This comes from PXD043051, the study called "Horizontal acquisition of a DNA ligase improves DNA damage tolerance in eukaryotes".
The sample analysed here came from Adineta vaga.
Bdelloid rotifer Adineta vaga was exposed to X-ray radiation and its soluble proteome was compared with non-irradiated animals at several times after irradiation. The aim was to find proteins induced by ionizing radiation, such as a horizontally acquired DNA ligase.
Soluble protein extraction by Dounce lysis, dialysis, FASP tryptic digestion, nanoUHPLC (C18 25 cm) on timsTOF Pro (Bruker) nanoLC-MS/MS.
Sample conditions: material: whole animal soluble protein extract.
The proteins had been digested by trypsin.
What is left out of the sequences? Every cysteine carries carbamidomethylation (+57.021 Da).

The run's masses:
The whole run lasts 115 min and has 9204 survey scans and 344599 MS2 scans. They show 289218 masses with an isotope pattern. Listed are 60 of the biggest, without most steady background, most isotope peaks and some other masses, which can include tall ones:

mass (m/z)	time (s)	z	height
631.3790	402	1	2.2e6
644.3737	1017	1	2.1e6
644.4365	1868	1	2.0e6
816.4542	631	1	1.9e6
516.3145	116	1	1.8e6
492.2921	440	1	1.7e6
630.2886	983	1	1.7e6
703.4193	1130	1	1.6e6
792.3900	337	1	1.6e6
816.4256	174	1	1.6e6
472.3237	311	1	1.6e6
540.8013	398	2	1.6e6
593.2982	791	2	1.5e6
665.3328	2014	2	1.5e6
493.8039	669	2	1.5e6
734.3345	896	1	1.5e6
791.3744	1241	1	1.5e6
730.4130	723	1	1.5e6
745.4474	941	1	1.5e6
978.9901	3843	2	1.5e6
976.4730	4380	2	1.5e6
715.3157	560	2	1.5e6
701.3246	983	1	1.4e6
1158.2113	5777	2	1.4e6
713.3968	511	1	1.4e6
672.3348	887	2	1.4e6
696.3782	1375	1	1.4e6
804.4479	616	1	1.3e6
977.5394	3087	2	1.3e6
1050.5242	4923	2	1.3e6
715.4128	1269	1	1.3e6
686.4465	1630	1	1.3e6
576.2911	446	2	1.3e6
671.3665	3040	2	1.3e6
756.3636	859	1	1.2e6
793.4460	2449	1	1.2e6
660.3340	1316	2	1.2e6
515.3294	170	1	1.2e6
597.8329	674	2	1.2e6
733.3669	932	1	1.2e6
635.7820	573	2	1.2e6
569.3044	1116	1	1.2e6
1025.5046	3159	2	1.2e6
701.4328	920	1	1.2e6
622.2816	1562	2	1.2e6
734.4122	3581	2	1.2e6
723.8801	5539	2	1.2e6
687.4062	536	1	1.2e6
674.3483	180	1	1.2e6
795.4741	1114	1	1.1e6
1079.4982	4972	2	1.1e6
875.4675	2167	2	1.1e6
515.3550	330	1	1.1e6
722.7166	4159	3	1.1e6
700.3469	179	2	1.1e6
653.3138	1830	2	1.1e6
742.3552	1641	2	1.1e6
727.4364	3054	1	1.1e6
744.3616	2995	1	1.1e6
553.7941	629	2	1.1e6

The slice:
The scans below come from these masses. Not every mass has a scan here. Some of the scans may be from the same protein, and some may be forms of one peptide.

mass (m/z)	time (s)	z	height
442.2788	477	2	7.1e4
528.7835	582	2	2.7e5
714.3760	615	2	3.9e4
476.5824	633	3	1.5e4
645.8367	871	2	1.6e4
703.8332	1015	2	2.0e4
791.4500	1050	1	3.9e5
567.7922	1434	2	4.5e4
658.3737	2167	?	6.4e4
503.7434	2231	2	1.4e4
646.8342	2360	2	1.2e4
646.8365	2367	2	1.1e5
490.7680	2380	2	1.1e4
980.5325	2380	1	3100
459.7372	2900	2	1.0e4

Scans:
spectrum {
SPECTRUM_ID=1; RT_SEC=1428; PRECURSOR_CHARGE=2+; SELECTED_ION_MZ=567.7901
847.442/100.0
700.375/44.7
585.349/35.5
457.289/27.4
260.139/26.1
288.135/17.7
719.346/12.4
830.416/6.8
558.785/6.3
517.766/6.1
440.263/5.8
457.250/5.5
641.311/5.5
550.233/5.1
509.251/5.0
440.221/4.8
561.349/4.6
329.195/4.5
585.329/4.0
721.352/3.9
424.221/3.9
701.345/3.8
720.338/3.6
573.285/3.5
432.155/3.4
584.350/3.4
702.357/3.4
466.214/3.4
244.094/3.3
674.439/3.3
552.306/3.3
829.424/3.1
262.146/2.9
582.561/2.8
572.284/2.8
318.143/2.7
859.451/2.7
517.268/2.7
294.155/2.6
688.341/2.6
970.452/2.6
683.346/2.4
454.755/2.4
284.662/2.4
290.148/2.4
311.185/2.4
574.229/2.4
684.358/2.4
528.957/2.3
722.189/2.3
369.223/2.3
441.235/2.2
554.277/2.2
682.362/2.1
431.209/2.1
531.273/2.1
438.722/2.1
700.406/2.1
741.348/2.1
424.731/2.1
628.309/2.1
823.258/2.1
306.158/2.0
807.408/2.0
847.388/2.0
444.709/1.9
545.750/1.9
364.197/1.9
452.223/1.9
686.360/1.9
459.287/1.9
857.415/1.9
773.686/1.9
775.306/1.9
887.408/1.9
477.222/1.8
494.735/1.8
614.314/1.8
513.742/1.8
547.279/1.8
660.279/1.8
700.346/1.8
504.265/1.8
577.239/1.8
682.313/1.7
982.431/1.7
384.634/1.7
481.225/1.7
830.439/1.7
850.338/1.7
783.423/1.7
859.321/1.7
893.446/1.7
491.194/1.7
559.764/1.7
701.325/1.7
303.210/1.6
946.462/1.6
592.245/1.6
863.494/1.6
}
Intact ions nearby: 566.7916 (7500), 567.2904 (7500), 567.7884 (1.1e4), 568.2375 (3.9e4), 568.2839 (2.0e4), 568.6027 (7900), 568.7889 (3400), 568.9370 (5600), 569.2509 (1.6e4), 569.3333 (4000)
Matches:
* TWFDQPGRK, 0.99
From: 60S ribosomal protein L13 (BJG266_LOCUS39212, A0A815MSE6, Adineta steineri)
Fragment ions: 244.094 [internal-DQ], 260.139 [a2], 284.662 [y5-NH3++], 288.135 [b2], 303.210 [y2], 311.185 [internal-PGR], 424.221 [y7++], 440.263 [y4-NH3], 457.289 [y4], 494.735 [b8++], 517.268 [y8++], 550.233 [b4], 558.785 [p-H2O++], 577.239 [internal-WFDQ], 585.349 [y5], 660.279 [b5-H2O], 682.362 [y6-H2O], 683.346 [y6-NH3], 700.375 [y6], 829.424 [y7-H2O], 830.416 [y7-NH3], 847.442 [y7], 970.452 [b8-H2O]

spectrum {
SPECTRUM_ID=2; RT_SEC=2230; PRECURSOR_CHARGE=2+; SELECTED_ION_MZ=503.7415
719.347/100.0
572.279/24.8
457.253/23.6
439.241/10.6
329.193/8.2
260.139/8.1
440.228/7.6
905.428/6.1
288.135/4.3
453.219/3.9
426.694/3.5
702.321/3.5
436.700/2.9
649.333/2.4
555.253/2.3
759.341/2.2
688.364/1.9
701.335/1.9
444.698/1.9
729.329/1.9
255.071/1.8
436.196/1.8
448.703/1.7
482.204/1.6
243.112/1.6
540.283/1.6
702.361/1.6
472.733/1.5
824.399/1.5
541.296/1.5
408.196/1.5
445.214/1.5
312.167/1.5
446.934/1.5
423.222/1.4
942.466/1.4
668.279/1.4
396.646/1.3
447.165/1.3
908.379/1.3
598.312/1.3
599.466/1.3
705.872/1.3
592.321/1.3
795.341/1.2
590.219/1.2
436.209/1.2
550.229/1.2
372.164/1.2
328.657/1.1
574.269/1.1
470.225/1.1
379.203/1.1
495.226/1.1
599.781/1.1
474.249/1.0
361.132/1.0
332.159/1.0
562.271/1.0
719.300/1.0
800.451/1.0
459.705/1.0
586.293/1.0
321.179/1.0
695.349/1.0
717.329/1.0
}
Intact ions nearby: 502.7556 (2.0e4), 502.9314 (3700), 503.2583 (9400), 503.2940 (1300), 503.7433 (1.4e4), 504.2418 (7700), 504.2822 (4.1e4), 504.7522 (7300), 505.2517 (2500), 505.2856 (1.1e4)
Relative to scan 1, the neutral mass is about 128.10 Da lighter. The peaks in common include that scan's b2 and b4. Moved by the same mass, divided by the ion's charge: that scan's y4 to 329.193 (y3 here), y5 to 457.253 (y4 here), y6 to 572.279 (y5 here), y7 to 719.347 (y6 here), y8++ to 453.219 (y7++ here).
Matches:
* TWFDQPGR, 0.99
From: 60S ribosomal protein L13 (BJG266_LOCUS39212, A0A815MSE6, Adineta steineri)
Fragment ions: 260.139 [a2], 288.135 [b2], 312.167 [y3-NH3], 329.193 [y3], 439.241 [y4-H2O], 440.228 [y4-NH3], 453.219 [y7++], 457.253 [y4], 495.226 [p-NH3++], 550.229 [b4], 555.253 [y5-NH3], 572.279 [y5], 701.335 [y6-H2O], 702.321 [y6-NH3], 719.347 [y6], 905.428 [y7]

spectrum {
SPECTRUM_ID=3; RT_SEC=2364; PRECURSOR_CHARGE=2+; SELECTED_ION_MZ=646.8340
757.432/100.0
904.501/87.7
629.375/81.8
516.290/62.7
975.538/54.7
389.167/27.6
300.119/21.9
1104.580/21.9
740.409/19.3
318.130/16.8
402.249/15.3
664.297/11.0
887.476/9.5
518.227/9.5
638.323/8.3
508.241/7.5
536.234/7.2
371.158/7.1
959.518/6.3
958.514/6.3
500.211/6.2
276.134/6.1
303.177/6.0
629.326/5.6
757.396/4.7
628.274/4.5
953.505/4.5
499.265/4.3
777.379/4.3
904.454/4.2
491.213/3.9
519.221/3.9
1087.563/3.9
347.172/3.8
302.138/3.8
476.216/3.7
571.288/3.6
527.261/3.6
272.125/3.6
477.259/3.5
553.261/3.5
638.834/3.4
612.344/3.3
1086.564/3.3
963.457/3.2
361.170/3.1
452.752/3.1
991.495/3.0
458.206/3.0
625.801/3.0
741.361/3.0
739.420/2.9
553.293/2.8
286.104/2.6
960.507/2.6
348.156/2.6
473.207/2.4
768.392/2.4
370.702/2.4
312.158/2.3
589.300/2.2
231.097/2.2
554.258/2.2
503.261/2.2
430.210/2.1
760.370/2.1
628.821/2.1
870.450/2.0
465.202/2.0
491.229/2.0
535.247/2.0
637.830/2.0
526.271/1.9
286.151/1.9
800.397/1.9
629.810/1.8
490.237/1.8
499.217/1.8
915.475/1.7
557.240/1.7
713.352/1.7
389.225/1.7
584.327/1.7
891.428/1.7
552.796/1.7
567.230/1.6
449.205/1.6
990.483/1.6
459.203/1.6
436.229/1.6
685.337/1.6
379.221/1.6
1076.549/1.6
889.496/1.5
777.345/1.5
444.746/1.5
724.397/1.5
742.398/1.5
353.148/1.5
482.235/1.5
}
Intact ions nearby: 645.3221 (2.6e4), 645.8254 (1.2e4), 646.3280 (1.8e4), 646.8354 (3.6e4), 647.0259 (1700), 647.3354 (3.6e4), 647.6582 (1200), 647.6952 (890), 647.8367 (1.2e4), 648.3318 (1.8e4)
Matches:
* STEAFQLNVQR, 0.99
From: 60S ribosomal protein L13 (BJG266_LOCUS39212, A0A815MSE6, Adineta steineri)
Fragment ions: 231.097 [internal-TE], 276.134 [internal-FQ], 286.151 [y2-NH3], 300.119 [b3-H2O], 302.138 [internal-TEA], 303.177 [y2], 318.130 [b3], 347.172 [internal-AFQ], 348.156 [internal-EAF], 361.170 [a4], 370.702 [y6-NH3++], 371.158 [b4-H2O], 379.221 [y6++], 389.167 [b4], 402.249 [y3], 449.205 [internal-TEAF], 452.752 [y7++], 476.216 [internal-EAFQ], 499.265 [y4-NH3], 503.261 [internal-FQLN], 508.241 [a5], 516.290 [y4], 518.227 [b5-H2O], 536.234 [b5], 552.796 [y9++], 612.344 [y5-NH3], 629.375 [y5], 637.830 [p-H2O++], 638.323 [p-NH3++], 664.297 [b6], 740.409 [y6-NH3], 757.432 [y6], 777.379 [b7], 887.476 [y7-NH3], 891.428 [b8], 904.501 [y7], 958.514 [y8-NH3], 959.518 [y8-NH3 isotope], 975.538 [y8], 990.483 [b9], 1086.564 [y9-H2O], 1087.563 [y9-NH3], 1104.580 [y9]

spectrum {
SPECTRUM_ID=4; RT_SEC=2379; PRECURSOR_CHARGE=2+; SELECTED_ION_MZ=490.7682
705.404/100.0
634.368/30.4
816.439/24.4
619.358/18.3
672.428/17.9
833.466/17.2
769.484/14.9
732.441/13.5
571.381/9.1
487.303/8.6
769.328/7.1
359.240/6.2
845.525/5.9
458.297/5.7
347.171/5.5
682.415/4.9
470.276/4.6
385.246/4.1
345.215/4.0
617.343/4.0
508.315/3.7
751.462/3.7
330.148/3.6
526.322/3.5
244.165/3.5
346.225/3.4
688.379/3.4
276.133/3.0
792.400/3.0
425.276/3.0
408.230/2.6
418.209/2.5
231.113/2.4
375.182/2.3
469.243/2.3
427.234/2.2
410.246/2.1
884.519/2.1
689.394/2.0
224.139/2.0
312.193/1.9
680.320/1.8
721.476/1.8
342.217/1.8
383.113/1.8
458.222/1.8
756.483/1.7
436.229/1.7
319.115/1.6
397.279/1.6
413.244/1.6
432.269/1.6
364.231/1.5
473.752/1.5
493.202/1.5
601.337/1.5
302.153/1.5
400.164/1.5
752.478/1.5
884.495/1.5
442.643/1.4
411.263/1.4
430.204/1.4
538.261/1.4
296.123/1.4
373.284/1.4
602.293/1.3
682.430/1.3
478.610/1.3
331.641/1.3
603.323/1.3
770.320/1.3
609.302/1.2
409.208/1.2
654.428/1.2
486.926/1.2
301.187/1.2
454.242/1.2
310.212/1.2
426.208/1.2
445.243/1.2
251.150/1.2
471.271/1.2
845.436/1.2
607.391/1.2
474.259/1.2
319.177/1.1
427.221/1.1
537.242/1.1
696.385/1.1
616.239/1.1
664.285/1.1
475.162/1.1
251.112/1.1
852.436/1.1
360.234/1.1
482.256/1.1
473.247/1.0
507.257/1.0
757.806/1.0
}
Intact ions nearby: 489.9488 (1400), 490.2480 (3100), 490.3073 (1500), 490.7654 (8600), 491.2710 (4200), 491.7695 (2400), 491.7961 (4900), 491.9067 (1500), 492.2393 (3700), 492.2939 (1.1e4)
Matches:
* FQAFQAIR, 0.90
From: a variant or close relative of 60S ribosomal protein L13 (BJG266_LOCUS39212, A0A815MSE6, Adineta steineri)
Fragment ions: 276.133 [b2], 319.177 [a3], 330.148 [b3-NH3], 342.217 [y3-NH3], 347.171 [b3], 359.240 [y3], 418.209 [internal-AFQA], 470.276 [y4-NH3], 482.256 [p-NH3++], 487.303 [y4], 617.343 [y5-NH3], 634.368 [y5], 688.379 [y6-NH3], 705.404 [y6], 816.439 [y7-NH3], 833.466 [y7]

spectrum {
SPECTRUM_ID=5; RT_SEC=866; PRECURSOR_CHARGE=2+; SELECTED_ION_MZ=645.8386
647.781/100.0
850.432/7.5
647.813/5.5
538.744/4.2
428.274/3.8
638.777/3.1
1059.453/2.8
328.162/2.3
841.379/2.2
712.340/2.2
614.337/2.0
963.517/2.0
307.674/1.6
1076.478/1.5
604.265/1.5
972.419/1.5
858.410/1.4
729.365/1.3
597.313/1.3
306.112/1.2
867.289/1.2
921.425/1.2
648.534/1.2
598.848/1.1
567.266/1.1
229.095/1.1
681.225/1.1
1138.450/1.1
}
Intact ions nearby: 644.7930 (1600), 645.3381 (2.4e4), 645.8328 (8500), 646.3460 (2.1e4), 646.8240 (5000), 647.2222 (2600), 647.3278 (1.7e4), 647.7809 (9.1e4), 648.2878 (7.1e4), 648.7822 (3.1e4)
Matches:
* NNVIPNAHFHK, 0.60
From: 60S ribosomal protein L13 (BJG266_LOCUS39212, A0A815MSE6, Adineta steineri), if the peptide is right
Fragment ions: 229.095 [b2], 328.162 [b3], 850.432 [y7], 963.517 [y8]

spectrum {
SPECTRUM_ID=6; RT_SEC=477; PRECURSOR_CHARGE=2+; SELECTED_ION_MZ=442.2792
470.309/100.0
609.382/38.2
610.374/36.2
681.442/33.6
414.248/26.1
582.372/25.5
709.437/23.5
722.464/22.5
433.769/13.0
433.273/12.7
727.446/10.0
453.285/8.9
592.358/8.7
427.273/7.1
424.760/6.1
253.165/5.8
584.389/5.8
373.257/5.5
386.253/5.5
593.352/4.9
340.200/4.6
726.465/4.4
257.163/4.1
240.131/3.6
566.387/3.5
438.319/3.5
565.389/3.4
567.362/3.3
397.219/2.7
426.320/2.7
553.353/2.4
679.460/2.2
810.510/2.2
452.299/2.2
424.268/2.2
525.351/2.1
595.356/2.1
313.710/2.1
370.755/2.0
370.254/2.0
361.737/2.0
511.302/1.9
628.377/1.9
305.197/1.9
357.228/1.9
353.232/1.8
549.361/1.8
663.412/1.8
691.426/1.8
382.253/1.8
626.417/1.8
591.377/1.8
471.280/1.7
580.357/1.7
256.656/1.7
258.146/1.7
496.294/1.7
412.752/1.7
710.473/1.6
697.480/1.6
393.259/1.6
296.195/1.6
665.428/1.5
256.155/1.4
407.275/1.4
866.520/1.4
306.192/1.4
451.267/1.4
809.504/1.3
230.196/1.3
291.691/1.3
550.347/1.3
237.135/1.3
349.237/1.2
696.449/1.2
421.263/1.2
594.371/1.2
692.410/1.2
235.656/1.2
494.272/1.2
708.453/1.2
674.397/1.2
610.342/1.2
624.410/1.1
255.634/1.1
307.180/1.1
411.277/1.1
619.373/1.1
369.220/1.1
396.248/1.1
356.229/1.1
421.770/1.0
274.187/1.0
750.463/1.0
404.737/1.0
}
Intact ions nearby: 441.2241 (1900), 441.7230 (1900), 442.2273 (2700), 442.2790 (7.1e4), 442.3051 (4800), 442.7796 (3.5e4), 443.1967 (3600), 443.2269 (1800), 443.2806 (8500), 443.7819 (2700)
Matches:
* GSLRPVVR, 0.99
From: 60S ribosomal protein L13 (BJG266_LOCUS39212, A0A815MSE6, Adineta steineri)
Fragment ions: 235.656 [y4++], 240.131 [b3-H2O], 256.155 [b5++], 257.163 [y2-NH3], 258.146 [b3], 274.187 [y2], 305.197 [y5-NH3++], 313.710 [y5++], 353.232 [internal-RPV], 356.229 [y3-NH3], 357.228 [internal-SLR], 361.737 [y6-NH3++], 370.254 [y6++], 373.257 [y3], 386.253 [a4], 397.219 [b4-NH3], 414.248 [b4], 433.273 [p-H2O++], 433.769 [p-NH3++], 452.299 [y4-H2O], 453.285 [y4-NH3], 470.309 [y4], 494.272 [b5-NH3], 511.302 [b5], 582.372 [a6], 592.358 [b6-H2O], 593.352 [b6-NH3], 609.382 [y5-NH3], 610.374 [b6], 626.417 [y5], 681.442 [a7], 691.426 [b7-H2O], 692.410 [b7-NH3], 709.437 [b7], 722.464 [y6-NH3], 809.504 [y7-NH3]

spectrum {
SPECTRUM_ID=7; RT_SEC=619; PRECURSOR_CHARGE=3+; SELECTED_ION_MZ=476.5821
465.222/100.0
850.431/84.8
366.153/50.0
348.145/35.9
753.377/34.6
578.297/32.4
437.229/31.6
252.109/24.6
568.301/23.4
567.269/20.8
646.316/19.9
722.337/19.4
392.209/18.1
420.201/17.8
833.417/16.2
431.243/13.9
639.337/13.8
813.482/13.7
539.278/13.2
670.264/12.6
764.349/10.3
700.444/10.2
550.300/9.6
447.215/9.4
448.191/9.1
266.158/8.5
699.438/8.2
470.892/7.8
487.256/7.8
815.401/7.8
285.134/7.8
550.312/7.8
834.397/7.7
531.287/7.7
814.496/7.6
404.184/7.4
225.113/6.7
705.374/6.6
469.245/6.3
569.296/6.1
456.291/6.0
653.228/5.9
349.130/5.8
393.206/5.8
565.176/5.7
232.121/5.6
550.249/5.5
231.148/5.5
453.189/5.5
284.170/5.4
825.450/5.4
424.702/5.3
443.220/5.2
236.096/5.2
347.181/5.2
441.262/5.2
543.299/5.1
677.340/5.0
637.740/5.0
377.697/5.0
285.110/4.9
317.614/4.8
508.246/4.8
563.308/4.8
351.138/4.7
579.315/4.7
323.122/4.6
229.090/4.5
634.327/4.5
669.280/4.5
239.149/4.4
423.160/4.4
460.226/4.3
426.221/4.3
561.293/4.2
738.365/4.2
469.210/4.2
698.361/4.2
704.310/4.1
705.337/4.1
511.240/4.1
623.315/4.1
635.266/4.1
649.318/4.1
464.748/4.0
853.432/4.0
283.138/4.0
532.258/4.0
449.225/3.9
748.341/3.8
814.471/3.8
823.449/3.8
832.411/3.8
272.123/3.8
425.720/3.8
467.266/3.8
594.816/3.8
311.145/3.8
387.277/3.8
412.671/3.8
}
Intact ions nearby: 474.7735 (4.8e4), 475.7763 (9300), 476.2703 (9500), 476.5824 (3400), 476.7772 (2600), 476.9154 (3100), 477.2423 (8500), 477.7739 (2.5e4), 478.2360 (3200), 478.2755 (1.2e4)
Matches:
* HNNVIPNAHFHK, 0.99
From: 60S ribosomal protein L13 (BJG266_LOCUS39212, A0A815MSE6, Adineta steineri)
Fragment ions: 252.109 [b2], 283.138 [internal-PNA], 284.170 [y2], 285.134 [internal-HF], 348.145 [b3-H2O], 349.130 [b3-NH3], 366.153 [b3], 420.201 [internal-PNAH], 425.720 [y7++], 431.243 [y3], 437.229 [a4], 447.215 [b4-H2O], 448.191 [b4-NH3], 465.222 [b4], 550.312 [a5], 567.269 [internal-PNAHF], 568.301 [y4], 578.297 [b5], 639.337 [y5], 753.377 [y6], 833.417 [y7-NH3], 850.431 [y7]

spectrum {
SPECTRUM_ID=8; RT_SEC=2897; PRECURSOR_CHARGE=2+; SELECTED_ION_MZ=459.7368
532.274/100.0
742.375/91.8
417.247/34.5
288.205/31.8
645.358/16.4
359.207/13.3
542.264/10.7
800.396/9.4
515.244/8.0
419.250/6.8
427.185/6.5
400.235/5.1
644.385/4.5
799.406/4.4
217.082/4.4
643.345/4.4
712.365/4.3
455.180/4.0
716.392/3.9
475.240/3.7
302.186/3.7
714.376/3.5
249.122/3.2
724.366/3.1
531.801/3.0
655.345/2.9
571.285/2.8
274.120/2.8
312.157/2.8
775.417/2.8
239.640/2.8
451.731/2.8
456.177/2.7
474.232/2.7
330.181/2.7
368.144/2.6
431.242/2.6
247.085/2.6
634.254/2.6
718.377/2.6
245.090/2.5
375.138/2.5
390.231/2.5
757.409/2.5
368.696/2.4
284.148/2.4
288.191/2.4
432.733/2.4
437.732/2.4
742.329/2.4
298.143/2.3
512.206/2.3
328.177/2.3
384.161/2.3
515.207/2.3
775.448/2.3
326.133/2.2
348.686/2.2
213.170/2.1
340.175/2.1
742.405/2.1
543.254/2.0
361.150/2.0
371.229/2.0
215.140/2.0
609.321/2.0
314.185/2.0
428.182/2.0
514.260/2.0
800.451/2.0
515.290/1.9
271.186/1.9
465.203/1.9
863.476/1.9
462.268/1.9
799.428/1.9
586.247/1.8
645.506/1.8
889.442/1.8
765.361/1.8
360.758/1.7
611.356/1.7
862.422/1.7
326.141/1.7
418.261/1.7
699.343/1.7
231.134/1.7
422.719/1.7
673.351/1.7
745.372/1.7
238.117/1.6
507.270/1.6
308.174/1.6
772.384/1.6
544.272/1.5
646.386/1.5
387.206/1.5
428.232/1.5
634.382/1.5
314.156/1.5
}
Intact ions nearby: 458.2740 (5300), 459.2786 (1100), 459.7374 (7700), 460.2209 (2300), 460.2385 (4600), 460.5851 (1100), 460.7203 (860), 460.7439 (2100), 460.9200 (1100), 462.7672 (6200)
Matches:
* GFS[-18.0106]LDEIR, 0.85
From: 60S ribosomal protein L13 (BJG266_LOCUS39212, A0A815MSE6, Adineta steineri)
Fragment ions: 274.120 [b3], 288.205 [y2], 298.143 [internal-S[-18.0106]LD], 330.181 [internal-FS[-18.0106]L], 348.686 [y6-H2O++], 359.207 [a4], 387.206 [b4], 417.247 [y3], 422.719 [y7-NH3++], 427.185 [internal-S[-18.0106]LDE], 514.260 [y4-H2O], 515.244 [y4-NH3], 532.274 [y4], 645.358 [y5], 714.376 [y6]

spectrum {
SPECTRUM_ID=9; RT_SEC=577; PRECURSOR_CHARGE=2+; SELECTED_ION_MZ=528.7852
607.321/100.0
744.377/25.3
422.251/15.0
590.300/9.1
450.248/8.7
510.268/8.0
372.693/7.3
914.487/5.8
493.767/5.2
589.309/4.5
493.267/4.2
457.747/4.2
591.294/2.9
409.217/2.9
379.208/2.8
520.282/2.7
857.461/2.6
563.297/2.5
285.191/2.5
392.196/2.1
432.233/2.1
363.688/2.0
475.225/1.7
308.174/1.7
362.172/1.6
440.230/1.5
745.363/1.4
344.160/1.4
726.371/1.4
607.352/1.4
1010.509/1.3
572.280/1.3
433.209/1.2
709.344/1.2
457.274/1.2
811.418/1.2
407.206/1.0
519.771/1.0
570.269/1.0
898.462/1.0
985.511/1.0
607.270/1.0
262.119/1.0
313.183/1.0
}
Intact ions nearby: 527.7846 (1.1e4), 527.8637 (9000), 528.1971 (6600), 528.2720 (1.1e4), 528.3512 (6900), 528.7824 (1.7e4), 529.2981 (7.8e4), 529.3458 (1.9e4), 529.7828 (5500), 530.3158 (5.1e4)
Matches:
* AAGLHPTYAR, 0.99
From: 60S ribosomal protein L13 (BJG266_LOCUS39212, A0A815MSE6, Adineta steineri)
Fragment ions: 285.191 [a4], 308.174 [internal-GLH], 313.183 [b4], 344.160 [internal-PTY-H2O], 362.172 [internal-PTY], 363.688 [y6-H2O++], 372.693 [y6++], 379.208 [internal-AGLH], 392.196 [y3-NH3], 409.217 [y3], 422.251 [a5], 432.233 [b5-H2O], 433.209 [internal-PTYA], 450.248 [b5], 457.747 [y8++], 493.267 [y9++], 493.767 [y9++ isotope], 510.268 [y4], 519.771 [p-H2O++], 589.309 [y5-H2O], 590.300 [y5-NH3], 607.321 [y5], 726.371 [y6-H2O], 744.377 [y6], 811.418 [b8], 857.461 [y7], 914.487 [y8], 985.511 [y9]

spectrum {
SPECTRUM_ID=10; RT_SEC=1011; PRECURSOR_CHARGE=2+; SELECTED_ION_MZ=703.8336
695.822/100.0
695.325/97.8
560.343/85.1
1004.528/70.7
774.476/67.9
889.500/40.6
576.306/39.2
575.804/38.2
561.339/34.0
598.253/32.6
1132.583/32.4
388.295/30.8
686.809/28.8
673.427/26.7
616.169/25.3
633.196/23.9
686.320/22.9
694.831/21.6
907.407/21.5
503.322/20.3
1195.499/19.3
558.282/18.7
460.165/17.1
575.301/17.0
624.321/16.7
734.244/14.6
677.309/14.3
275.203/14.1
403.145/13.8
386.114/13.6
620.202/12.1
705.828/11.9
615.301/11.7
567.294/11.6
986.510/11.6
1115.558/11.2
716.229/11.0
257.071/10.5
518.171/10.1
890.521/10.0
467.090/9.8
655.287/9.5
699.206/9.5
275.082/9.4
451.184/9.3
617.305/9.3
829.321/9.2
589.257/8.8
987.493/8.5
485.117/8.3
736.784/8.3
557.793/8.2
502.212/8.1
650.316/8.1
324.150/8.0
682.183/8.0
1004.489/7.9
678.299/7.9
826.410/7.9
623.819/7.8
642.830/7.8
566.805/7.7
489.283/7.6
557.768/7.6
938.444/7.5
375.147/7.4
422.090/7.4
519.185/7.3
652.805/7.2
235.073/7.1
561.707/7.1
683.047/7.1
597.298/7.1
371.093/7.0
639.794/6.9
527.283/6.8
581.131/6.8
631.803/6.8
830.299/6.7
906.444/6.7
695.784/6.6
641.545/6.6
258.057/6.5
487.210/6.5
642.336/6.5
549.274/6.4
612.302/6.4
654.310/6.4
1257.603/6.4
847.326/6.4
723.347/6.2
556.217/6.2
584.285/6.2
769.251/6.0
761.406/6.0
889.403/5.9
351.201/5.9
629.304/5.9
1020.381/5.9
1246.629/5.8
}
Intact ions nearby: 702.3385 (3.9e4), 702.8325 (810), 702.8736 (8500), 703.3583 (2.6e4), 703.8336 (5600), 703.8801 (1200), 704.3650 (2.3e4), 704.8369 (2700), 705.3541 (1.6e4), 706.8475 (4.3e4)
Matches:
* CNQDDTIGDLKK, 0.75
Fragment ions: 257.071 [b2-H2O], 258.057 [b2-NH3], 275.082 [b2], 375.147 [a3], 386.114 [b3-NH3], 388.295 [y3], 403.145 [b3], 503.322 [y4], 518.171 [b4], 557.793 [y10-H2O++], 558.282 [y10-NH3++], 560.343 [y5], 566.805 [y10++], 615.301 [y11-NH3++], 616.169 [b5-NH3], 623.819 [y11++], 633.196 [b5], 673.427 [y6], 694.831 [p-H2O++], 695.325 [p-NH3++], 695.822 [p-NH3++ isotope], 716.229 [b6-H2O], 734.244 [b6], 774.476 [y7], 829.321 [b7-H2O], 830.299 [b7-NH3], 847.326 [b7], 889.500 [y8], 986.510 [y9-H2O], 987.493 [y9-NH3], 1004.528 [y9], 1115.558 [y10-NH3], 1132.583 [y10], 1246.629 [y11]

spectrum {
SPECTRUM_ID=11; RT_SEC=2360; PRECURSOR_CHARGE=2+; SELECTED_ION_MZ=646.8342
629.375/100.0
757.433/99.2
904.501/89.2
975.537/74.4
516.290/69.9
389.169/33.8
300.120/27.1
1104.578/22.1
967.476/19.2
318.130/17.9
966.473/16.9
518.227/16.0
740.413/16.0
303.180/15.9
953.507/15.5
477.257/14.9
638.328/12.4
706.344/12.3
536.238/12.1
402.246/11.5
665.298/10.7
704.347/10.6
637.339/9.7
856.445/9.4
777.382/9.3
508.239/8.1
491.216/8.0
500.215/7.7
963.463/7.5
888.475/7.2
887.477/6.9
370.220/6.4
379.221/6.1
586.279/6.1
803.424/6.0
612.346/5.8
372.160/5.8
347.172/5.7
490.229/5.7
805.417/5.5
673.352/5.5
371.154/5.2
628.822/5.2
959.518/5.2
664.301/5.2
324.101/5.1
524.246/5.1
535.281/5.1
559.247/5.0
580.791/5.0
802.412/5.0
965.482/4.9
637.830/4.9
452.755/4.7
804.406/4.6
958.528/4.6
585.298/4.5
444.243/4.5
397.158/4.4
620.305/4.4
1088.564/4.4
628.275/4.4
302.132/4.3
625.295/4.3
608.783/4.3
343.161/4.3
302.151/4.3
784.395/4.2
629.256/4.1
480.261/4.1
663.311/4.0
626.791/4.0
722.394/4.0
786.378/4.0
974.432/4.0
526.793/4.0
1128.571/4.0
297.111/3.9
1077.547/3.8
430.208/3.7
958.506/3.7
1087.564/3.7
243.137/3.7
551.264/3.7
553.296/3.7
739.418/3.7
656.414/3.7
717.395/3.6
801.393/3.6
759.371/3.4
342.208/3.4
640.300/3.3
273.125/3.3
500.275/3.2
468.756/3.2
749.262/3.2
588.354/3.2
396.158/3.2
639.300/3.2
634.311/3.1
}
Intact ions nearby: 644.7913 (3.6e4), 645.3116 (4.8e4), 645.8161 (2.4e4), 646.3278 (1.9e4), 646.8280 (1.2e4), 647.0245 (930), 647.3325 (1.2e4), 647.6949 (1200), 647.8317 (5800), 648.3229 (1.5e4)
The same precursor as scan 3 and at about the same time. The peaks in common include scan 3's y4, y5, y6, y6++, y7, y7++, y8 and y9.
Matches:
* STEAFQLNVQR, 0.99
From: 60S ribosomal protein L13 (BJG266_LOCUS39212, A0A815MSE6, Adineta steineri)
Fragment ions: 300.120 [b3-H2O], 303.180 [y2], 318.130 [b3], 347.172 [internal-AFQ], 371.154 [b4-H2O], 379.221 [y6++], 389.169 [b4], 402.246 [y3], 444.243 [y7-NH3++], 452.755 [y7++], 508.239 [a5], 516.290 [y4], 518.227 [b5-H2O], 536.238 [b5], 612.346 [y5-NH3], 629.375 [y5], 637.830 [p-H2O++], 638.328 [p-NH3++], 664.301 [b6], 740.413 [y6-NH3], 757.433 [y6], 759.371 [b7-H2O], 777.382 [b7], 887.477 [y7-NH3], 888.475 [y7-NH3 isotope], 904.501 [y7], 958.506 [y8-NH3], 975.537 [y8], 1087.564 [y9-NH3], 1088.564 [y9-NH3 isotope], 1104.578 [y9]

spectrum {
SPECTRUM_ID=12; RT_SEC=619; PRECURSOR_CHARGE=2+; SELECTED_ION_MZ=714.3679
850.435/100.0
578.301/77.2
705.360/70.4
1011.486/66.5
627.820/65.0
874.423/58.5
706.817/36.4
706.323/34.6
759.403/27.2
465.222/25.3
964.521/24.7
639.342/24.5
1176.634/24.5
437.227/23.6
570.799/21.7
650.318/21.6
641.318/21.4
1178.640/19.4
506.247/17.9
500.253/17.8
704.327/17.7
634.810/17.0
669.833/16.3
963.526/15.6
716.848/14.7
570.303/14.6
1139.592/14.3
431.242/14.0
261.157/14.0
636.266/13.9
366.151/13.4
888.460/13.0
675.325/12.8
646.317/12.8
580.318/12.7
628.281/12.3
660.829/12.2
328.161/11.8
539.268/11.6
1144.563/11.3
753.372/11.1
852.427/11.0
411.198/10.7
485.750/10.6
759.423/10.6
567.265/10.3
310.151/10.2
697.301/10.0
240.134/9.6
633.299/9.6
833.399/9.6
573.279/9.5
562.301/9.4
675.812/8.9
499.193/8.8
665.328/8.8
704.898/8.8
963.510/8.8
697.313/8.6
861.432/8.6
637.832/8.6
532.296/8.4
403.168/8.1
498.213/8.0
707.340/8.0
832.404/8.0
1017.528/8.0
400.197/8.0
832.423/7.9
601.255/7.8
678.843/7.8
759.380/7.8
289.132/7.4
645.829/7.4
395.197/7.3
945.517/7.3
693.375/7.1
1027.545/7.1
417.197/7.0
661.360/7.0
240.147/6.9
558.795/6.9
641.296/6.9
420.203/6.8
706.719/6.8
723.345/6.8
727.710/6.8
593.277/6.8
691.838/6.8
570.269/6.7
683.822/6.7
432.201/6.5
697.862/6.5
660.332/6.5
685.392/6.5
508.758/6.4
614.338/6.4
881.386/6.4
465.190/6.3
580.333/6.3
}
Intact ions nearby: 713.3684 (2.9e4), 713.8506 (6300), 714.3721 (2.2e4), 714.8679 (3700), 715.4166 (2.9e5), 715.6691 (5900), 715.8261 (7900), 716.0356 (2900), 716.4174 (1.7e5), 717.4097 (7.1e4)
Same neutral mass as scan 7, in a different charge state and at about the same time. Recurring here: scan 7's b3, b4, b5, y3, y5, y6 and y7.
Matches:
* HNNVIPNAHFHK, 0.99
From: 60S ribosomal protein L13 (BJG266_LOCUS39212, A0A815MSE6, Adineta steineri)
Fragment ions: 328.161 [internal-NNV], 366.151 [b3], 395.197 [b7++], 431.242 [y3], 437.227 [a4], 465.222 [b4], 567.265 [internal-PNAHF], 578.301 [b5], 639.342 [y5], 641.318 [b11++], 645.829 [y11++], 704.327 [internal-PNAHFH], 705.360 [p-H2O++], 753.372 [y6], 833.399 [y7-NH3], 850.435 [y7], 963.510 [y8], 1144.563 [b10], 1176.634 [y10]

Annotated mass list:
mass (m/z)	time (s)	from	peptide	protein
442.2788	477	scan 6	GSLRPVVR	60S ribosomal protein L13 (A0A815MSE6)
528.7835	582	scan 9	AAGLHPTYAR	60S ribosomal protein L13 (A0A815MSE6)
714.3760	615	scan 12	HNNVIPNAHFHK	60S ribosomal protein L13 (A0A815MSE6)
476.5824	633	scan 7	HNNVIPNAHFHK	60S ribosomal protein L13 (A0A815MSE6)
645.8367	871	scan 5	NNVIPNAHFHK (uncertain)	60S ribosomal protein L13 (A0A815MSE6), if the peptide is right
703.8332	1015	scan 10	CNQDDTIGDLKK (uncertain)	-
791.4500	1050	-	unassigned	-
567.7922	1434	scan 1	TWFDQPGRK	60S ribosomal protein L13 (A0A815MSE6)
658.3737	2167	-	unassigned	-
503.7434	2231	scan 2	TWFDQPGR	60S ribosomal protein L13 (A0A815MSE6)
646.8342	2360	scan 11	STEAFQLNVQR	60S ribosomal protein L13 (A0A815MSE6)
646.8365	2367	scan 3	STEAFQLNVQR	60S ribosomal protein L13 (A0A815MSE6)
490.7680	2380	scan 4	FQAFQAIR	a variant or close relative of 60S ribosomal protein L13 (A0A815MSE6)
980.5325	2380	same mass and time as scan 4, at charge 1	FQAFQAIR	a variant or close relative of 60S ribosomal protein L13 (A0A815MSE6)
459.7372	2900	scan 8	GFS[-18.0106]LDEIR	60S ribosomal protein L13 (A0A815MSE6)

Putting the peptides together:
- Scans 1, 2, 3, 4, 6, 7, 8, 9, 11 and 12: 8 peptides of 60S ribosomal protein L13 (BJG266_LOCUS39212, A0A815MSE6, Adineta steineri) or of its close relatives. Scan 5 may belong here too.